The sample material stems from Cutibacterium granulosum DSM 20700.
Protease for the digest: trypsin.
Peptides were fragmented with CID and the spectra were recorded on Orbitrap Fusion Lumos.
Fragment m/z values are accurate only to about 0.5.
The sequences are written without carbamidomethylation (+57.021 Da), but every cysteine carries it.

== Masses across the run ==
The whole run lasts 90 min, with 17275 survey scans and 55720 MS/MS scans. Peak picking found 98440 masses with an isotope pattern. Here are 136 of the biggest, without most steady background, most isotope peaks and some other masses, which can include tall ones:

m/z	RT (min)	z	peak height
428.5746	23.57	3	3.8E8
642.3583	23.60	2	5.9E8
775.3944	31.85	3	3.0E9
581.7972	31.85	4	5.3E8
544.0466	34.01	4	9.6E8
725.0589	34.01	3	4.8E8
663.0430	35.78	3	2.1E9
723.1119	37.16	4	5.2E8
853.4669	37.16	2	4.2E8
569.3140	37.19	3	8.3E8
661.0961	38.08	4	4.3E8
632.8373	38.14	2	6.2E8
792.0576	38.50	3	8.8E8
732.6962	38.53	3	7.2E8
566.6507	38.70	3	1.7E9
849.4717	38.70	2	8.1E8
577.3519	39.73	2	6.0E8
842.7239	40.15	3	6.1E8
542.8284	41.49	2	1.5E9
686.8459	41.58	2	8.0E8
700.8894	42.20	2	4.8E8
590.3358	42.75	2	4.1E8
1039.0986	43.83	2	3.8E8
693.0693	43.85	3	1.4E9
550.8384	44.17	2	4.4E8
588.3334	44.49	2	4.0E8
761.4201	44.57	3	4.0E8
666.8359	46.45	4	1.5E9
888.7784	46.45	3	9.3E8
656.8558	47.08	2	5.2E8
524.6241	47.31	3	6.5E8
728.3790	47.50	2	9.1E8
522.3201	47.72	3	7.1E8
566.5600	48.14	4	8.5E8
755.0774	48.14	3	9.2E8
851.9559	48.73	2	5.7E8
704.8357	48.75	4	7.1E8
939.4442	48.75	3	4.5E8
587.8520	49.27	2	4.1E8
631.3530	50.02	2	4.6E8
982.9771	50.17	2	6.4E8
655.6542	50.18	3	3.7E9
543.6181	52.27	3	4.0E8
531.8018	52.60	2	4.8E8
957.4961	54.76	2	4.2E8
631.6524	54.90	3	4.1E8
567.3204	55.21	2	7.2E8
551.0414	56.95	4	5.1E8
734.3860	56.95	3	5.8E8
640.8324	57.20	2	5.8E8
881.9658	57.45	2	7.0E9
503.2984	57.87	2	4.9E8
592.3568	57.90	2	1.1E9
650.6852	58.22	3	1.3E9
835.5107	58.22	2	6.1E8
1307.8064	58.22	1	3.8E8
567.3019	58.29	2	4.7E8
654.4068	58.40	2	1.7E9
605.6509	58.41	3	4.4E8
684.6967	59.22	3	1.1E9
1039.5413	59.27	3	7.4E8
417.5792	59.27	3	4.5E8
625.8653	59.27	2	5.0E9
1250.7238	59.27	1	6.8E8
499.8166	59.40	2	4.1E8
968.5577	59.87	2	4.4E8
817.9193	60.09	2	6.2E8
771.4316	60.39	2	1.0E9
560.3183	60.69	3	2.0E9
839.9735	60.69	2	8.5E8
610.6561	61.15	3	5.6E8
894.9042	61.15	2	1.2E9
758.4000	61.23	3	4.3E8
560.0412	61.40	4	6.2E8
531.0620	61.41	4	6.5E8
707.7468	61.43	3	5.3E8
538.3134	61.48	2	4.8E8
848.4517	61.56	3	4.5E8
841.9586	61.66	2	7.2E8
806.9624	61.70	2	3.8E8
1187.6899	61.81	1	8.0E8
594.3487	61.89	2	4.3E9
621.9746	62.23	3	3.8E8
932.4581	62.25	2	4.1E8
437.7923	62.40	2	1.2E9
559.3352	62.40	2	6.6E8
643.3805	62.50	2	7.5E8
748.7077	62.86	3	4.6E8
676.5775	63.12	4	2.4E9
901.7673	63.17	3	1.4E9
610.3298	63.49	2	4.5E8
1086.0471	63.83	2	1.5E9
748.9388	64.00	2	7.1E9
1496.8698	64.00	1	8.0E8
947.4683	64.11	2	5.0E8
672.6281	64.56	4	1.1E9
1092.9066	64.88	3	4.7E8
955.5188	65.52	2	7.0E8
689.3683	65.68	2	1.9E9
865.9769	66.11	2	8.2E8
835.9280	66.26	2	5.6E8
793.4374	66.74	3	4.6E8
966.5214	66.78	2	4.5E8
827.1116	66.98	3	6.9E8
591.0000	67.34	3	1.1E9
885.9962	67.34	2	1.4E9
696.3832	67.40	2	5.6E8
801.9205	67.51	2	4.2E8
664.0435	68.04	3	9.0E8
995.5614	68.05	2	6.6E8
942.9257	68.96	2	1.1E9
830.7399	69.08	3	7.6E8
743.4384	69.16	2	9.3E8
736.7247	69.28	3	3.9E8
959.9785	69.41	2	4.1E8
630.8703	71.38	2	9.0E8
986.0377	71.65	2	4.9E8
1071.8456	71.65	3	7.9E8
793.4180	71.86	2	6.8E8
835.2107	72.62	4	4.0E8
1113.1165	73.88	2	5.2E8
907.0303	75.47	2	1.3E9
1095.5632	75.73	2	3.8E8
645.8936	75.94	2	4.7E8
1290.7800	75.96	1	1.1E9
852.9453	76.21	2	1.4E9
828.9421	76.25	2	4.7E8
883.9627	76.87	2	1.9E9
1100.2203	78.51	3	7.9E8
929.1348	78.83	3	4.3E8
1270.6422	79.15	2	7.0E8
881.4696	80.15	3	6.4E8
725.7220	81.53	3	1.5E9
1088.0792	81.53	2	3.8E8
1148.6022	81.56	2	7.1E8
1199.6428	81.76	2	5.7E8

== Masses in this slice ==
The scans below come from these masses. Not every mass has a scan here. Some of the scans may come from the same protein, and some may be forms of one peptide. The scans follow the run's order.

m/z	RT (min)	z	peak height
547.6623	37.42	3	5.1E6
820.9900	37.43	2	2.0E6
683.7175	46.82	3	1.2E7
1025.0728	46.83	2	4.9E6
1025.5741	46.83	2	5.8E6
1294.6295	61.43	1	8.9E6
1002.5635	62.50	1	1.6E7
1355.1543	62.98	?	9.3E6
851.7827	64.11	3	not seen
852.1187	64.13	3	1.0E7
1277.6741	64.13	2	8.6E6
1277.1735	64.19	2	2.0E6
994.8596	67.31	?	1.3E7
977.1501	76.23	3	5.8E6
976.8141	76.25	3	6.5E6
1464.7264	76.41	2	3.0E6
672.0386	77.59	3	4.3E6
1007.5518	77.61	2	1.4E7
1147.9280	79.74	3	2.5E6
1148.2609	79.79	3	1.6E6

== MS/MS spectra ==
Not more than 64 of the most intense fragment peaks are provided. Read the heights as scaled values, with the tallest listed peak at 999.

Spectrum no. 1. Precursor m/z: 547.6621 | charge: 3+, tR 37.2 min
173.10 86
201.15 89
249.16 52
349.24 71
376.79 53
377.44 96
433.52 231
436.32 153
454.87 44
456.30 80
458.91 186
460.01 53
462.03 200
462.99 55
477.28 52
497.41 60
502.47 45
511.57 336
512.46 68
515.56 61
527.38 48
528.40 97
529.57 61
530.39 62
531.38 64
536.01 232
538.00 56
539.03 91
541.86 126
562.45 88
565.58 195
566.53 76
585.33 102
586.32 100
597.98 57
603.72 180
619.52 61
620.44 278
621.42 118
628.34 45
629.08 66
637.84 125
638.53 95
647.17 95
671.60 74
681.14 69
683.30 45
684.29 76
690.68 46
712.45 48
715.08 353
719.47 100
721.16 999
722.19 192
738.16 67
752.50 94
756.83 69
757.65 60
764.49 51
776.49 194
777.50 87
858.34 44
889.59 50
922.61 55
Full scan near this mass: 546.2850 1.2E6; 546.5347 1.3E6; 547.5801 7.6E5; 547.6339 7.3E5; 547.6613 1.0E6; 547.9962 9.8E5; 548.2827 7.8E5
Proposed peptide: TVVRPAQLGVALSTTK
Assignment confidence: 99%
Close rivals: -
Fragment assignments: {"721.16": "y14++", "511.57": "b10++", "620.44": "y6+", "536.01": "y11-H2O++", "433.52": "b8++", "462.03": "b9++", "776.49": "y8+", "603.72": "b12++", "436.32": "y4+", "541.86": "p-H2O+++", "621.42": "y6+ 13C", "719.47": "y7+", "647.17": "b13++", "752.50": "b7+", "201.15": "b2+", "777.50": "y8+ 13C", "173.10": "a2+", "456.30": "b4+", "671.60": "y13++", "349.24": "y3+", "531.38": "y5-H2O+", "922.61": "b9+", "376.79": "b7++", "889.59": "y9+"}

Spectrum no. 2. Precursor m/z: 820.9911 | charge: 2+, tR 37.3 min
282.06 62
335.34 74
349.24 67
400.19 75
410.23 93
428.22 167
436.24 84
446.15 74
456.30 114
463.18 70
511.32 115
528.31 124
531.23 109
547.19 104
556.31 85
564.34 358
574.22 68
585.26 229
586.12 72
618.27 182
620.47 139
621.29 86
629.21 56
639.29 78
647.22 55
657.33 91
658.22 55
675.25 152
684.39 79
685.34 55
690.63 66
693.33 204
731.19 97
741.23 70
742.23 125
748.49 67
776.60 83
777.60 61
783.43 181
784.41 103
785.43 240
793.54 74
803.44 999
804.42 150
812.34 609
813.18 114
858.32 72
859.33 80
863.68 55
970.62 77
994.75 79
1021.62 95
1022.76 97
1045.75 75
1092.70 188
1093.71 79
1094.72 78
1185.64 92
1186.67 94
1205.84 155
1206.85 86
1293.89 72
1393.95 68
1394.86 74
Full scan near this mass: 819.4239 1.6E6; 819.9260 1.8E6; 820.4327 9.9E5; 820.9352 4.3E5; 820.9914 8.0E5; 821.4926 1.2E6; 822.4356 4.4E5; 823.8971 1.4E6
The same neutral mass as scan 1, at another charge and at about the same time. The peaks in common include scan 1's b4+, b10++, y3+, y4+, y6+ and y8+.
Proposed peptide: TVVRPAQLGVALSTTK
Assignment confidence: 70%
Close rivals: something unlisted (30%)
Fragment assignments: {"812.34": "p-H2O++", "1092.70": "b11+", "1205.84": "b12+", "620.47": "y6+", "511.32": "b10++", "456.30": "b4+", "1021.62": "b10+", "1185.64": "y12+", "1206.85": "b12+ 13C", "436.24": "y4+", "776.60": "y8+", "1093.71": "b11+ 13C", "1394.86": "b14+ 13C", "1393.95": "b14+", "349.24": "y3+"}

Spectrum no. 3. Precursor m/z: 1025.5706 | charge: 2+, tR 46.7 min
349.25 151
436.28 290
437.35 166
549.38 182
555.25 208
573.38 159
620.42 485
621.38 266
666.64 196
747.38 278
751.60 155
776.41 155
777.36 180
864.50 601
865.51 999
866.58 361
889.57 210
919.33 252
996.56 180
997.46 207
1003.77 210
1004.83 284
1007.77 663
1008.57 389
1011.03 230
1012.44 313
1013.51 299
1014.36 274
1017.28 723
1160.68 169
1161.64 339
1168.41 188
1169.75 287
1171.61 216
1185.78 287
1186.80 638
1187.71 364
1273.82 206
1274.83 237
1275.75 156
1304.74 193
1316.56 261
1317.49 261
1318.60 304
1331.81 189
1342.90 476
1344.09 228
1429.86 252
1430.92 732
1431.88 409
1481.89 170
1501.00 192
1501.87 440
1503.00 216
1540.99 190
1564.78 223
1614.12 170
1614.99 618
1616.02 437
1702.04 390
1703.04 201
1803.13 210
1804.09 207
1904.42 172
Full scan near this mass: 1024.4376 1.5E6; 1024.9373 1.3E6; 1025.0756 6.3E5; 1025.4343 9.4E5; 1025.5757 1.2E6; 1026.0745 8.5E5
Against scan 1, the neutral mass is about 409.16 Da heavier. The peaks in common include scan 1's y3+, y4+, y6+, y8+ and y9+. Moved by the same mass, divided by the ion's charge: scan 1's b7+ to 1161.64 (b11+ here), b9+ to 1331.81 (b13+ here), b9++ to 666.64 (b13++ here).
Proposed peptide: SASYTVVRPAQ[+0.9840]LGVALSTTK
Assignment confidence: 85%
Close rivals: something unlisted (15%)
Fragment assignments: {"1430.92": "b14+", "1186.80": "y12+", "1614.99": "b16+", "864.50": "b8+", "620.42": "y6+", "1342.90": "y13+", "1501.87": "b15+", "1616.02": "b16+ 13C", "1431.88": "b14+ 13C", "1702.04": "b17+", "1187.71": "y12+ 13C", "1161.64": "b11+", "436.28": "y4+", "1169.75": "y12-NH3+", "1274.83": "b12+", "1344.09": "y13+ 13C", "1503.00": "b15+ 13C", "1803.13": "b18+", "889.57": "y9+", "1804.09": "b18+ 13C", "1703.04": "b17+ 13C", "666.64": "b13++", "1540.99": "y15+", "1331.81": "b13+", "549.38": "y5+", "1275.75": "b12+ 13C", "751.60": "b15++", "776.41": "y8+", "349.25": "y3+"}

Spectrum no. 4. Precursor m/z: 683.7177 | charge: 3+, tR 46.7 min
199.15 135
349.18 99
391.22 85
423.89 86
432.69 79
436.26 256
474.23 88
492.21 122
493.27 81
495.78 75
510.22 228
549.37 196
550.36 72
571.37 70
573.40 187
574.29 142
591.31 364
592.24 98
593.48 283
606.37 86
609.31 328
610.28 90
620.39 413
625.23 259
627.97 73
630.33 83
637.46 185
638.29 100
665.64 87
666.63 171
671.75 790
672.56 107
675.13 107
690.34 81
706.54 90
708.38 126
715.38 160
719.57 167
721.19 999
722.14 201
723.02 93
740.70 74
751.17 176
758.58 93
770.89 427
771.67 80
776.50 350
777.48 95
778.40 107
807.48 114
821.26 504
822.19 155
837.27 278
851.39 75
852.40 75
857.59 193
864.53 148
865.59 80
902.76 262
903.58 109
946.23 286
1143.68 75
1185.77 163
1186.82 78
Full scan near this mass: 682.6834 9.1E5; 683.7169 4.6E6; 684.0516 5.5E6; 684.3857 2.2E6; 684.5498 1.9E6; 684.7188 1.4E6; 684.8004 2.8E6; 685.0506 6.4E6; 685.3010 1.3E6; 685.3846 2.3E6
Relative to scan 3, the neutral mass is about 1.00 Da lighter. The peaks in common include scan 3's b8+, b15++, y3+, y4+, y5+, y6+ and y8+.
Proposed peptide: SASYTVVRPAQLGVALSTTK
Assignment confidence: 99%
Close rivals: -
Fragment assignments: {"721.19": "y14++", "671.75": "y13++", "821.26": "y16++", "770.89": "y15++", "620.39": "y6+", "591.31": "b6-H2O+", "776.50": "y8+", "609.31": "b6+", "946.23": "y18++", "593.48": "y12++", "902.76": "y17++", "436.26": "y4+", "510.22": "b5+", "549.37": "y5+", "637.46": "b12++", "751.17": "b15++", "719.57": "y7+", "1185.77": "y12+", "715.38": "b14++", "864.53": "b8+", "708.38": "b7+", "492.21": "b5-H2O+", "807.48": "b16++", "349.18": "y3+", "592.24": "b6-H2O+ 13C", "777.48": "y8+ 13C", "706.54": "b14-H2O++", "610.28": "b6+ 13C", "391.22": "b4-H2O+", "690.34": "b7-H2O+", "865.59": "b8+ 13C", "432.69": "b8++", "1186.82": "y12+ 13C", "1143.68": "b11-NH3+", "851.39": "b17++", "550.36": "y5+ 13C"}

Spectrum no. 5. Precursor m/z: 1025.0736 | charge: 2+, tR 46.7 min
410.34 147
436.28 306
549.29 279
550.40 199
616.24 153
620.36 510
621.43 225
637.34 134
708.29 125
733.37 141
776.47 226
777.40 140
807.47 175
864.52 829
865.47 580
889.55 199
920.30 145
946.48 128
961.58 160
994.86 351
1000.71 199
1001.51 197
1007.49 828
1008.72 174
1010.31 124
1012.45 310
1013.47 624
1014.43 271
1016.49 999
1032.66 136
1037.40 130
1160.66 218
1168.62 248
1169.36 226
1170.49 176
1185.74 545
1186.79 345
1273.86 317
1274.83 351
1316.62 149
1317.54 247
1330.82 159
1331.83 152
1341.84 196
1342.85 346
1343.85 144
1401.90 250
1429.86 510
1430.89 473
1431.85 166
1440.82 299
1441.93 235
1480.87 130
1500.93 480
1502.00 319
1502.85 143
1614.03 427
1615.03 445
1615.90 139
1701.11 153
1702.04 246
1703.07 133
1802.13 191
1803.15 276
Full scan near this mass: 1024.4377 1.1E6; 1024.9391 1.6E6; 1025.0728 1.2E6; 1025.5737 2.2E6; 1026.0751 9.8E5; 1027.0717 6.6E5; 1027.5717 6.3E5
The same neutral mass as scan 4, at another charge and at about the same time. Shared peaks include that scan's b8+, b16++, y4+, y5+, y6+, y8+, y12+ and y18++.
Proposed peptide: SASYTVVRPAQLGVALSTTK
Assignment confidence: 99%
Close rivals: -
Fragment assignments: {"1016.49": "p-H2O++", "864.52": "b8+", "865.47": "b8+ 13C", "1185.74": "y12+", "620.36": "y6+", "1429.86": "b14+", "1500.93": "b15+", "1430.89": "b14+ 13C", "1615.03": "b16+ 13C", "1614.03": "b16+", "1186.79": "y12+ 13C", "1502.00": "b15+ 13C", "1273.86": "b12+", "436.28": "y4+", "1440.82": "y14+", "549.29": "y5+", "1168.62": "y12-NH3+", "1441.93": "y14+ 13C", "776.47": "y8+", "621.43": "y6+ 13C", "1160.66": "b11+", "889.55": "y9+", "1000.71": "y10-NH3+", "1341.84": "y13+", "1802.13": "b18+", "807.47": "b16++", "961.58": "b9+", "1330.82": "b13+", "1701.11": "b17+", "1331.83": "b13+ 13C", "777.40": "y8+ 13C", "1032.66": "b10+", "946.48": "y18++", "708.29": "b7+"}

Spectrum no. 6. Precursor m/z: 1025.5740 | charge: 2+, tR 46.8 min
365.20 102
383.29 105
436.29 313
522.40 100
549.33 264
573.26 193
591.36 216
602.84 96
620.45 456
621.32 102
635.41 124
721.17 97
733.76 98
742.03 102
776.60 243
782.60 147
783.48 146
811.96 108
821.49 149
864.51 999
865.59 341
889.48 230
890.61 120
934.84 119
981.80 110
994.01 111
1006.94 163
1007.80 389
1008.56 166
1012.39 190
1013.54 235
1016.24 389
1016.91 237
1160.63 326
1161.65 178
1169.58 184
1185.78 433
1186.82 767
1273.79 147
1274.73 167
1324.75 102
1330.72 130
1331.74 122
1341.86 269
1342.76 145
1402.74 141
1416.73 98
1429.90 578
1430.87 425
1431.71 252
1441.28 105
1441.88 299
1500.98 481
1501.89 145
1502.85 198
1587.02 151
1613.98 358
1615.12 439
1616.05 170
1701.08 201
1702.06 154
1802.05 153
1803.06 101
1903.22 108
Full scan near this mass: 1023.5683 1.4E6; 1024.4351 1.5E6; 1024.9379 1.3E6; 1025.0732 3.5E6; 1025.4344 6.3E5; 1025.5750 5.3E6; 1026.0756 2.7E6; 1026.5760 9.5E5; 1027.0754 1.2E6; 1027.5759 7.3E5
Proposed peptide: SASYTVVRPAQLGVALSTTK selected as M+1
Assignment confidence: 98%
Close rivals: -
Fragment assignments: {"864.51": "b8+", "1429.90": "b14+", "1500.98": "b15+", "620.45": "y6+", "1615.12": "b16+ 13C", "1185.78": "y12+", "1430.87": "b14+ 13C", "1016.24": "p-H2O++", "1613.98": "b16+", "865.59": "b8+ 13C", "1160.63": "b11+", "436.29": "y4+", "1341.86": "y13+", "549.33": "y5+", "776.60": "y8+", "889.48": "y9+", "591.36": "b6-H2O+", "1701.08": "b17+", "1161.65": "b11+ 13C", "1702.06": "b17+ 13C", "1802.05": "b18+", "1273.79": "b12+", "1501.89": "b15+ 13C", "1342.76": "y13+ 13C", "1330.72": "b13+", "1331.74": "b13+ 13C", "890.61": "y9+ 13C", "981.80": "y19++", "1903.22": "b19+", "621.32": "y6+ 13C", "1324.75": "y13-NH3+", "1803.06": "b18+ 13C", "721.17": "y14++"}

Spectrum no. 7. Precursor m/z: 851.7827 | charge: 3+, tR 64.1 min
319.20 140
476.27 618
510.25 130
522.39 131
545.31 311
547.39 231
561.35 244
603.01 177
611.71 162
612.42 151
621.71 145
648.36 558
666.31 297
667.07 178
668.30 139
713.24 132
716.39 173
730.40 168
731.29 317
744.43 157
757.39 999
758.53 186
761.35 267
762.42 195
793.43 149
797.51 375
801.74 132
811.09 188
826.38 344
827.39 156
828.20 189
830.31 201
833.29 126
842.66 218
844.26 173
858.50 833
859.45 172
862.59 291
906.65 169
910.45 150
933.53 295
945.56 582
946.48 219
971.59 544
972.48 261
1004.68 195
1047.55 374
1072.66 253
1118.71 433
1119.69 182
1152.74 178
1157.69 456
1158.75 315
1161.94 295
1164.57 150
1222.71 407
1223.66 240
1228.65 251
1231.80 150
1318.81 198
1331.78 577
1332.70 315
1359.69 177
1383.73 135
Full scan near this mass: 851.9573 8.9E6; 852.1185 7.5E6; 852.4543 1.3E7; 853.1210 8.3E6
Proposed peptide: TVLVAHTLSQATPDDAATLTAMLGR
Assignment confidence: 99%
Close rivals: -
Fragment assignments: {"476.27": "y4+", "1331.78": "y13+", "648.36": "y6+", "1222.71": "b12+", "1332.70": "y13+ 13C", "666.31": "y13++", "1161.94": "b23++", "933.53": "y9+", "862.59": "y8+", "761.35": "y7+", "561.35": "b11++", "1223.66": "b12+ 13C", "547.39": "y5+", "811.09": "b16++", "1152.74": "b23-H2O++", "603.01": "b12-H2O++", "611.71": "b12++", "744.43": "y7-NH3+"}

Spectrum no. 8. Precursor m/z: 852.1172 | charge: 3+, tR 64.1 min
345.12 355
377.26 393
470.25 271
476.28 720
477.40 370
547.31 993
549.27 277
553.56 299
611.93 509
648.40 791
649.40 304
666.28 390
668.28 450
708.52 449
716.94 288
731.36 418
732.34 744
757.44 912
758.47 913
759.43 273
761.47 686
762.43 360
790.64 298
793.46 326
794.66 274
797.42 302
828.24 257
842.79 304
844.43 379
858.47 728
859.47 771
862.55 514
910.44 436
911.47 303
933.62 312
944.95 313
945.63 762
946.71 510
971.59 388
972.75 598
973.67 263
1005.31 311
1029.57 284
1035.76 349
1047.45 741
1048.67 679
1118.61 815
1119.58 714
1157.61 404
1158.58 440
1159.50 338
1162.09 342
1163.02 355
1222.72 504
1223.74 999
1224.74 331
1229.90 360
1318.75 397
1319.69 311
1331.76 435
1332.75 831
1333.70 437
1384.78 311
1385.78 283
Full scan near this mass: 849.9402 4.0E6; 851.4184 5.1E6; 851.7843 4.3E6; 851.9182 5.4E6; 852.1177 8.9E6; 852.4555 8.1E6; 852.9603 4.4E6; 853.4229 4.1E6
Proposed peptide: TVLVAHTLSQATPDDAATLTAMLGR selected as M+1
Assignment confidence: 95%
Close rivals: -
Fragment assignments: {"547.31": "y5+", "648.40": "y6+", "476.28": "y4+", "1119.58": "y11+", "761.47": "y7+", "862.55": "y8+", "611.93": "b12++", "1222.72": "b12+", "1331.76": "y13+", "666.28": "y13++", "762.43": "y7+ 13C", "345.12": "y3+", "1035.76": "y20++", "1162.09": "b23++", "933.62": "y9+", "649.40": "y6+ 13C", "716.94": "y14++"}

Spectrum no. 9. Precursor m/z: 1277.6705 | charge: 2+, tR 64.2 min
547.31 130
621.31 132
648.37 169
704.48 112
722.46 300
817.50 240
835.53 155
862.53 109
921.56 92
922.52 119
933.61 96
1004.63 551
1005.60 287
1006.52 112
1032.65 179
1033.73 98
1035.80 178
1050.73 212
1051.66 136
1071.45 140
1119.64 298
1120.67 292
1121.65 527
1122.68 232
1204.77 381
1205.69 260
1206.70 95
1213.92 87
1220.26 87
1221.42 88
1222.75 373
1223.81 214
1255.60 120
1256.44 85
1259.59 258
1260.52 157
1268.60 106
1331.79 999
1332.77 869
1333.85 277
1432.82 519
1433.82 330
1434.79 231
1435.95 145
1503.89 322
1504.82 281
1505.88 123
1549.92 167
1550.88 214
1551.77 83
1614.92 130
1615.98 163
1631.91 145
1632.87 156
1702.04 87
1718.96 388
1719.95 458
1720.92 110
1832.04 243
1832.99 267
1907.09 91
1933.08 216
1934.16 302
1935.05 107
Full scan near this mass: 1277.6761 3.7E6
Proposed peptide: TVLVAHTLSQATPDDAATLTAMLGR selected as M+1
Assignment confidence: 80%
Close rivals: TVLVAHTLSQ[+0.9840]ATPDDAATLTAMLGR (20%)
Fragment assignments, taking the likeliest candidate: {"1331.79": "y13+", "1332.77": "y13+ 13C", "1004.63": "y10+", "1121.65": "b11+", "1432.82": "y14+", "1719.95": "y17+ 13C", "1718.96": "y17+", "1204.77": "b12-H2O+", "1222.75": "b12+", "1433.82": "y14+ 13C", "1503.89": "y15+", "1934.16": "y19+ 13C", "722.46": "b7+", "1119.64": "y11+", "1005.60": "y10+ 13C", "1504.82": "y15+ 13C", "1832.99": "y18+ 13C", "1832.04": "y18+", "817.50": "b8-H2O+", "1122.68": "b11+ 13C", "1933.08": "y19+", "1223.81": "b12+ 13C", "1050.73": "b10+", "1032.65": "b10-H2O+", "1035.80": "y20++", "648.37": "y6+", "1549.92": "b15+", "1632.87": "y16+ 13C", "835.53": "b8+", "1631.91": "y16+", "1051.66": "b10+ 13C", "621.31": "b6+", "547.31": "y5+", "922.52": "b9+", "704.48": "b7-H2O+", "862.53": "y8+", "933.61": "y9+"}

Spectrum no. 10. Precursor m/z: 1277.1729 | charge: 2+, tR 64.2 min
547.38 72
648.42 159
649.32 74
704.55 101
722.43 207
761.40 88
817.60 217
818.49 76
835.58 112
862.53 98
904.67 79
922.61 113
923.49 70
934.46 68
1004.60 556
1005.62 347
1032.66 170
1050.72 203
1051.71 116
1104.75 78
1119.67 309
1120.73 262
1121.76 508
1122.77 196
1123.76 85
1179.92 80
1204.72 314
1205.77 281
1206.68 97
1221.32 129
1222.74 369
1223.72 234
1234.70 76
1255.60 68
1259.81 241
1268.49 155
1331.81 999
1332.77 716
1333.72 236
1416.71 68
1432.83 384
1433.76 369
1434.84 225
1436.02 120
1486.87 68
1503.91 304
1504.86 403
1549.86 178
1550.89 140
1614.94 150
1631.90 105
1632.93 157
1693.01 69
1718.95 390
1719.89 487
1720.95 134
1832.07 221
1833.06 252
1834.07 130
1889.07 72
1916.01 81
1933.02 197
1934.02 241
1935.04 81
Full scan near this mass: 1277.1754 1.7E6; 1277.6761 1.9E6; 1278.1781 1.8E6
Same neutral mass as scan 7, in a different charge state and at about the same time. Recurring here: scan 7's b12+, y5+, y6+, y7+, y8+ and y13+.
Proposed peptide: TVLVAHTLSQATPDDAATLTAMLGR
Assignment confidence: 99%
Close rivals: -
Fragment assignments: {"1331.81": "y13+", "1332.77": "y13+ 13C", "1004.60": "y10+", "1121.76": "b11+", "1719.89": "y17+ 13C", "1718.95": "y17+", "1432.83": "y14+", "1222.74": "b12+", "1433.76": "y14+ 13C", "1005.62": "y10+ 13C", "1204.72": "b12-H2O+", "1119.67": "y11+", "1503.91": "y15+", "1120.73": "y11+ 13C", "1833.06": "y18+ 13C", "1934.02": "y19+ 13C", "1223.72": "b12+ 13C", "1832.07": "y18+", "817.60": "b8-H2O+", "722.43": "b7+", "1050.72": "b10+", "1933.02": "y19+", "1122.77": "b11+ 13C", "1549.86": "b15+", "1032.66": "b10-H2O+", "648.42": "y6+", "1268.49": "p-H2O++", "1614.94": "y16-NH3+", "1550.89": "b15+ 13C", "1051.71": "b10+ 13C", "922.61": "b9+", "835.58": "b8+", "1631.90": "y16+", "704.55": "b7-H2O+", "862.53": "y8+", "761.40": "y7+", "1916.01": "y19-NH3+", "904.67": "b9-H2O+", "1104.75": "b11-NH3+", "1234.70": "y12+", "818.49": "b8-H2O+ 13C", "649.32": "y6+ 13C", "1889.07": "b19-NH3+", "547.38": "y5+", "923.49": "b9+ 13C", "1416.71": "b14-H2O+", "1486.87": "y15-NH3+"}

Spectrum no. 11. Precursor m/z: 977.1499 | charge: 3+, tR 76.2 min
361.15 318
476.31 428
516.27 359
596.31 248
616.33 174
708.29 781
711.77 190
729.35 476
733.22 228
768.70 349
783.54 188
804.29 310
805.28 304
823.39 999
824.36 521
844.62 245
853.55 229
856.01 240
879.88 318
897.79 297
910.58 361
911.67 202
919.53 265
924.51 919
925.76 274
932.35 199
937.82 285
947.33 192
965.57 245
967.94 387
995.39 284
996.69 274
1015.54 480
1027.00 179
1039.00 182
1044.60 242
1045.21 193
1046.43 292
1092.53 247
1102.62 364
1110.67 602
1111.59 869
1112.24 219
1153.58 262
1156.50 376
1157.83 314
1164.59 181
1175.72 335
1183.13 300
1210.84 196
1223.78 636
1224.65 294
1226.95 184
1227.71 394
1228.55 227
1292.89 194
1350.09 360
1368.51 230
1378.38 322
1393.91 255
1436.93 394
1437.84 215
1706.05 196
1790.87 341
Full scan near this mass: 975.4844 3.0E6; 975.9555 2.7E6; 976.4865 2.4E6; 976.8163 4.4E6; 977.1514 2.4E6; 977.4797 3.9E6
Proposed peptide: AAVEETIHTGLTQALAVLDATDMTDEGR selected as M+1
Assignment confidence: 65%
Close rivals: AAVEETIHTGLTQ[+0.9840]ALAVLDATDMTDEGR (5%); something unlisted (30%)
Fragment assignments, taking the likeliest candidate: {"823.39": "y7+", "924.51": "y8+", "708.29": "y6+", "1223.78": "b12+ or y11+", "1110.67": "y10+", "824.36": "y7+ 13C", "476.31": "y4+", "967.94": "b19++", "768.70": "b15++", "361.15": "y3+", "804.29": "b16++", "995.39": "y9+", "1393.91": "y26++ or y13+", "1092.53": "y10-H2O+", "844.62": "b17-H2O++ or y16-H2O++", "1044.60": "b21-H2O++", "853.55": "y16++ or b17++", "1706.05": "b17+ or y16+", "711.77": "b14++", "1164.59": "y22++"}

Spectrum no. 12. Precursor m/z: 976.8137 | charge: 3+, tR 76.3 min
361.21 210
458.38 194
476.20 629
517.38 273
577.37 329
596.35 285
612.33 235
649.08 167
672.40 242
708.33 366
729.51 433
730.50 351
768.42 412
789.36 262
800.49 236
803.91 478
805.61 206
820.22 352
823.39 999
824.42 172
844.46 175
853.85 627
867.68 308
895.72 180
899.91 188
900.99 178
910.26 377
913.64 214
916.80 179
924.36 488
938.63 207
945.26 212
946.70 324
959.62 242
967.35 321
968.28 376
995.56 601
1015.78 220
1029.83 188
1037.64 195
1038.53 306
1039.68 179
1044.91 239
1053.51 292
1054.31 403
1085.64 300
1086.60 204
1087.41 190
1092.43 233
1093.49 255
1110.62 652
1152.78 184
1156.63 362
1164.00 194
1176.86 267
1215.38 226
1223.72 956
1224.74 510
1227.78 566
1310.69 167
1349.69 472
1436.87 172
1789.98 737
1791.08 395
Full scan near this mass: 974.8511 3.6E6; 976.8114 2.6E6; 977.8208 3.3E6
Proposed peptide: AAVEETIHTGLTQALAVLDATDMTDEGR
Assignment confidence: 99%
Close rivals: -
Fragment assignments: {"823.39": "y7+", "1223.72": "y11+ or b12+", "1110.62": "y10+", "476.20": "y4+", "995.56": "y9+", "924.36": "y8+", "803.91": "b16++", "768.42": "b15++", "910.26": "b18++", "708.33": "y6+", "577.37": "y5+", "967.35": "b19++", "1053.51": "b21++", "1176.86": "b23++", "789.36": "y15++", "1093.49": "y10-NH3+", "1044.91": "b21-H2O++", "612.33": "b12++ or y11++", "1092.43": "y10-H2O+", "1215.38": "y23++", "361.21": "y3+", "458.38": "y4-H2O+", "844.46": "y16-H2O++ or b17-H2O++", "824.42": "y7+ 13C"}

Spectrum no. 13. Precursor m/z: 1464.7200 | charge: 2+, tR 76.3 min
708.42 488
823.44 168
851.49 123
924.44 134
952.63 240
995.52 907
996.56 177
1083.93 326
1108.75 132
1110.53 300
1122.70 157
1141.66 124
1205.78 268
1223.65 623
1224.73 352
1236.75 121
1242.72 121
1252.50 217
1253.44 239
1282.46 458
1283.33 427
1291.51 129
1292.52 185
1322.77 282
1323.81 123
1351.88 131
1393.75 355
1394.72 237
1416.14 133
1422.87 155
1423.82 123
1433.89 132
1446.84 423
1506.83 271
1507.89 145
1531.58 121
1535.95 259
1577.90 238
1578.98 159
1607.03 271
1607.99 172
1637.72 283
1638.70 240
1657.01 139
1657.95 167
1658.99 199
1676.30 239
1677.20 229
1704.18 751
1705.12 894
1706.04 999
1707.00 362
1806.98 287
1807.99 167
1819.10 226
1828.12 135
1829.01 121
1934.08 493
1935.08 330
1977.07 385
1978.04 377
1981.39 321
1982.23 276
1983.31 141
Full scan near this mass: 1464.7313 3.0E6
The same neutral mass as scan 12, in a different charge state and at about the same time. Shared peaks include that scan's y6+, y7+, y8+, y9+ and y10+.
Proposed peptide: AAVEETIHTGLTQALAVLDATDMTDEGR
Assignment confidence: 99%
Close rivals: -
Fragment assignments: {"995.52": "y9+", "1223.65": "y11+", "1934.08": "b19+", "708.42": "y6+", "1977.07": "y19+", "1978.04": "y19+ 13C", "1393.75": "y13+", "1224.73": "y11+ 13C", "1935.08": "b19+ 13C", "1110.53": "y10+", "1806.98": "y17+", "1322.77": "y12+", "1607.03": "b16+", "1506.83": "y14+", "1205.78": "b12-H2O+", "1535.95": "b15+", "952.63": "b9+", "1577.90": "y15+", "1394.72": "y13+ 13C", "1819.10": "b18+", "996.56": "y9+ 13C", "1607.99": "b16+ 13C", "823.44": "y7+", "1807.99": "y17+ 13C", "1578.98": "y15+ 13C", "1122.70": "b11+", "1422.87": "b14+", "1507.89": "y14+ 13C", "924.44": "y8+", "1351.88": "b13+", "851.49": "b8+", "1423.82": "b14+ 13C"}

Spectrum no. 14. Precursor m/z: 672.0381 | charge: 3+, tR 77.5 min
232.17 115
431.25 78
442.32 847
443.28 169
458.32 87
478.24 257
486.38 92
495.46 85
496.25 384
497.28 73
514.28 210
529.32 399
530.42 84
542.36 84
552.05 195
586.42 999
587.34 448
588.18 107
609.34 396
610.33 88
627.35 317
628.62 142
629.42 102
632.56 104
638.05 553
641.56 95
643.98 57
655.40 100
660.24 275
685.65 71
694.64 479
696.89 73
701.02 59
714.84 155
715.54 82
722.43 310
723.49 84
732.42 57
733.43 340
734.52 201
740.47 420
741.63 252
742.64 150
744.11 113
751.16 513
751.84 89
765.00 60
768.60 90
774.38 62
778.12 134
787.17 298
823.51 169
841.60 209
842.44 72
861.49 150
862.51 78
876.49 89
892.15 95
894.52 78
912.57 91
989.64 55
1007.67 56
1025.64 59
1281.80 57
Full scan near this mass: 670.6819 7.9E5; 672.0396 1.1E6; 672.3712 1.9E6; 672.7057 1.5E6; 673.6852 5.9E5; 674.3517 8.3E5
Proposed peptide: ESPTVLLTALQQFGSPLGR
Assignment confidence: 99%
Close rivals: -
Fragment assignments: {"586.42": "y6+", "442.32": "y4+", "638.05": "y12++", "751.16": "y14++", "694.64": "y13++", "740.47": "b7+", "529.32": "y5+", "609.34": "b6-H2O+", "496.25": "b5-H2O+", "733.43": "y7+", "627.35": "b6+", "722.43": "b7-H2O+", "787.17": "b15++", "741.63": "b7+ 13C", "514.28": "b5+", "841.60": "b8+", "734.52": "y7+ 13C", "552.05": "y10++", "443.28": "y4+ 13C", "823.51": "b8-H2O+", "714.84": "b13++", "861.49": "y8+", "778.12": "b15-H2O++", "232.17": "y2+", "632.56": "b12-H2O++", "641.56": "b12++", "892.15": "b17++", "486.38": "y9-H2O++ or a5+", "912.57": "b9+", "610.33": "b6-H2O+ 13C", "495.46": "y9++", "723.49": "b7-H2O+ 13C", "530.42": "y5+ 13C", "431.25": "y8++", "862.51": "y8+ 13C", "894.52": "b9-H2O+", "497.28": "b5-H2O+ 13C", "842.44": "b8+ 13C", "685.65": "y13-H2O++", "1025.64": "b10+", "1281.80": "b12+", "1007.67": "b10-H2O+", "989.64": "y9+"}

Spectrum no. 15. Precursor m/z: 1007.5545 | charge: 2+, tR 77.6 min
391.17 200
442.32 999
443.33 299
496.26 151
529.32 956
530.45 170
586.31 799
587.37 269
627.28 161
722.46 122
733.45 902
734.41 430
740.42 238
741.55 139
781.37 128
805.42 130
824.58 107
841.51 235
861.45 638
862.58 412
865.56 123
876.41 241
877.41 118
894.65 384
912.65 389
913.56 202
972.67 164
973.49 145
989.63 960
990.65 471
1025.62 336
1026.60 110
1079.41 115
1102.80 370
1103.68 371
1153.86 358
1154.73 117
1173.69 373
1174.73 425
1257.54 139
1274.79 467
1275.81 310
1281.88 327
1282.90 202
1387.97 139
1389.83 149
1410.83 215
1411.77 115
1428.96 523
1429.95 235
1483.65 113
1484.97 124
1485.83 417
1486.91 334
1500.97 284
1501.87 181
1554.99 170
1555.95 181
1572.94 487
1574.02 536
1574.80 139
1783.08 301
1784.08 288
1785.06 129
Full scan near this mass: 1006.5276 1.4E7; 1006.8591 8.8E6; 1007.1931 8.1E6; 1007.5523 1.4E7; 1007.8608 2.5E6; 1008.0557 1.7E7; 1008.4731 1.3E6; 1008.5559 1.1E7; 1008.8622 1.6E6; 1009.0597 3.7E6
Same neutral mass as scan 14, in a different charge state and at about the same time. Recurring here: scan 14's b10+, b12+, y4+, y5+, y6+, y7+, y8+ and y9+.
Proposed peptide: ESPTVLLTALQQFGSPLGR
Assignment confidence: 99%
Close rivals: -
Fragment assignments: {"442.32": "y4+", "989.63": "y9+", "529.32": "y5+", "733.45": "y7+", "586.31": "y6+", "861.45": "y8+", "1574.02": "b15+ 13C", "1428.96": "b13+", "1572.94": "b15+", "990.65": "y9+ 13C", "1274.79": "y12+", "734.41": "y7+ 13C", "1485.83": "b14+", "862.58": "y8+ 13C", "912.65": "b9+", "894.65": "b9-H2O+", "1173.69": "y11+", "1102.80": "y10+", "1153.86": "b11+", "1025.62": "b10+", "1486.91": "b14+ 13C", "1281.88": "b12+", "1275.81": "y12+ 13C", "1783.08": "b17+", "443.33": "y4+ 13C", "1784.08": "b17+ 13C", "1500.97": "y14+", "587.37": "y6+ 13C", "740.42": "b7+", "1429.95": "b13+ 13C", "841.51": "b8+", "1410.83": "b13-H2O+", "1282.90": "b12+ 13C", "913.56": "b9+ 13C", "1501.87": "y14+ 13C", "1555.95": "b15-NH3+", "530.45": "y5+ 13C", "1554.99": "b15-H2O+", "627.28": "b6+", "496.26": "b5-H2O+", "741.55": "b7+ 13C", "1387.97": "y13+", "722.46": "b7-H2O+", "1154.73": "b11+ 13C", "1026.60": "b10+ 13C"}

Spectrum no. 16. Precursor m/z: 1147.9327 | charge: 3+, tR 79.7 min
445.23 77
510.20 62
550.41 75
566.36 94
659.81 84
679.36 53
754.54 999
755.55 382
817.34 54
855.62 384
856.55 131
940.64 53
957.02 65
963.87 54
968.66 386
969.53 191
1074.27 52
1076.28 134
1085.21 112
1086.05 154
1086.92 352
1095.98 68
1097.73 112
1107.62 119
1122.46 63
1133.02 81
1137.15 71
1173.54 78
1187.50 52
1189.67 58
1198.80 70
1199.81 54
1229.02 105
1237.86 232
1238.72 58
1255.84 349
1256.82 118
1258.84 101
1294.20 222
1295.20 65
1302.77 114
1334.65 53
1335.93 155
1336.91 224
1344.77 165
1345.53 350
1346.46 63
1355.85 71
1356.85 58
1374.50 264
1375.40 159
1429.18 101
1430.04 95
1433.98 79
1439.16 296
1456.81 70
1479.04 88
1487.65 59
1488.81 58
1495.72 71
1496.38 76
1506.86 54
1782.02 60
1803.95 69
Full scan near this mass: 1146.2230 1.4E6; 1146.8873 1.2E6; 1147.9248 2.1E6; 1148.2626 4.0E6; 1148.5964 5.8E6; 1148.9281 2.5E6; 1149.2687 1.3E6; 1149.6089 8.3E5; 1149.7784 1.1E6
Proposed peptide: HAVSCALTSFLDGQESVLASIGTELTPVLQAAR
Assignment confidence: 90%
Close rivals: -
Fragment assignments: {"754.54": "y7+", "968.66": "y9+", "855.62": "y8+", "755.55": "y7+ 13C", "1255.84": "y12+", "1237.86": "b24++", "1294.20": "b25++", "969.53": "y9+ 13C", "1344.77": "b26++", "1335.93": "b26-H2O++", "856.55": "y8+ 13C", "1256.82": "y12+ 13C", "1302.77": "b12+", "1085.21": "b21-H2O++", "1097.73": "y10+", "1229.02": "b24-H2O++ or b24-NH3++", "1433.98": "b28-H2O++", "445.23": "y4+", "1198.80": "y11+", "1487.65": "b14+", "1488.81": "b14+ 13C", "1199.81": "y11+ 13C"}

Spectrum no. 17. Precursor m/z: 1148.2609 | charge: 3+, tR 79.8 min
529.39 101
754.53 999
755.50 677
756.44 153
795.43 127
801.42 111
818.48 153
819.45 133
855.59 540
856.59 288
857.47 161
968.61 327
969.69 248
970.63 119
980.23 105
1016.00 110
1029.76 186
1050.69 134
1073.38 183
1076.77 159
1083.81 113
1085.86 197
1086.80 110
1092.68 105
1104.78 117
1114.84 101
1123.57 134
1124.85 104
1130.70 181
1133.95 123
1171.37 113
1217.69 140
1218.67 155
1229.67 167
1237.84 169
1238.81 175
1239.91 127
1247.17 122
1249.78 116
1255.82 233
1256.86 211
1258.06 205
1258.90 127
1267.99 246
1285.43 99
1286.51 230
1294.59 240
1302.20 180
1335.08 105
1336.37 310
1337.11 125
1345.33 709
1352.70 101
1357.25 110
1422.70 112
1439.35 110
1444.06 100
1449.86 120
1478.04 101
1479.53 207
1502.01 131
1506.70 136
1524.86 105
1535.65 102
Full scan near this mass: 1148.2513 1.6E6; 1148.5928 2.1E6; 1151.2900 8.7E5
Against scan 16, this peptide measures about 0.98 Da heavier. Recurring here: scan 16's y7+, y8+, y9+ and y12+.
Proposed peptide: HAVSCALTSFLDGQ[+0.9840]ESVLASIGTELTPVLQAAR
Assignment confidence: 50%
Close rivals: HAVSCALTSFLDGQESVLASIGTELTPVLQAAR selected as M+1 (5%); something unlisted (45%)
Fragment assignments, taking the likeliest candidate: {"754.53": "y7+", "1345.33": "b26++", "855.59": "y8+", "968.61": "y9+", "1336.37": "b26-H2O++", "856.59": "y8+ 13C", "969.69": "y9+ 13C", "1255.82": "y12+", "1256.86": "y12+ 13C", "1302.20": "y25++", "1524.86": "y29++", "1352.70": "y26++"}

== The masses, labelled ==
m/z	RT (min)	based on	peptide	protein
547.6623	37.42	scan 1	TVVRPAQLGVALSTTK	Bifunctional short chain isoprenyl diphosphate synthase (U1FAX8)
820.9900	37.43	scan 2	TVVRPAQLGVALSTTK (uncertain)	Bifunctional short chain isoprenyl diphosphate synthase (U1FAX8), if the peptide is right
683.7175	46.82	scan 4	SASYTVVRPAQLGVALSTTK	Bifunctional short chain isoprenyl diphosphate synthase (U1FAX8)
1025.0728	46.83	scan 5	SASYTVVRPAQLGVALSTTK	Bifunctional short chain isoprenyl diphosphate synthase (U1FAX8)
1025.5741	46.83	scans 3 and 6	SASYTVVRPAQLGVALSTTK selected as M+1	Bifunctional short chain isoprenyl diphosphate synthase (U1FAX8)
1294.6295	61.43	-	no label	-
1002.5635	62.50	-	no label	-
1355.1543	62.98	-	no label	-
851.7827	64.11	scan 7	TVLVAHTLSQATPDDAATLTAMLGR	Bifunctional short chain isoprenyl diphosphate synthase (U1FAX8)
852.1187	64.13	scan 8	TVLVAHTLSQATPDDAATLTAMLGR selected as M+1	Bifunctional short chain isoprenyl diphosphate synthase (U1FAX8)
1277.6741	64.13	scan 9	TVLVAHTLSQATPDDAATLTAMLGR selected as M+1 (uncertain)	Bifunctional short chain isoprenyl diphosphate synthase (U1FAX8)
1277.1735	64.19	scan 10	TVLVAHTLSQATPDDAATLTAMLGR	Bifunctional short chain isoprenyl diphosphate synthase (U1FAX8)
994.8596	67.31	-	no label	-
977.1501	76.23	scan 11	AAVEETIHTGLTQALAVLDATDMTDEGR selected as M+1 (uncertain)	Bifunctional short chain isoprenyl diphosphate synthase (U1FAX8), if the peptide is right
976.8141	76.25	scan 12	AAVEETIHTGLTQALAVLDATDMTDEGR	Bifunctional short chain isoprenyl diphosphate synthase (U1FAX8)
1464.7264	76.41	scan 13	AAVEETIHTGLTQALAVLDATDMTDEGR	Bifunctional short chain isoprenyl diphosphate synthase (U1FAX8)
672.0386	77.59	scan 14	ESPTVLLTALQQFGSPLGR	Bifunctional short chain isoprenyl diphosphate synthase (U1FAX8)
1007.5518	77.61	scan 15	ESPTVLLTALQQFGSPLGR	Bifunctional short chain isoprenyl diphosphate synthase (U1FAX8)
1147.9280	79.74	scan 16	HAVSCALTSFLDGQESVLASIGTELTPVLQAAR	Bifunctional short chain isoprenyl diphosphate synthase (U1FAX8)
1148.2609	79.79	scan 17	HAVSCALTSFLDGQ[+0.9840]ESVLASIGTELTPVLQAAR (uncertain)	Bifunctional short chain isoprenyl diphosphate synthase (U1FAX8), if the peptide is right

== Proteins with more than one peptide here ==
- Scans 1, 3, 4, 5, 6, 7, 8, 9, 10, 12, 13, 14, 15 and 16: 6 peptides of Bifunctional short chain isoprenyl diphosphate synthase (H641_06438, U1FAX8). These scans cover residues 15-47, 209-247, 279-303 and 325-352 of its 367 residues. Scans 2, 11 and 17 may belong here too.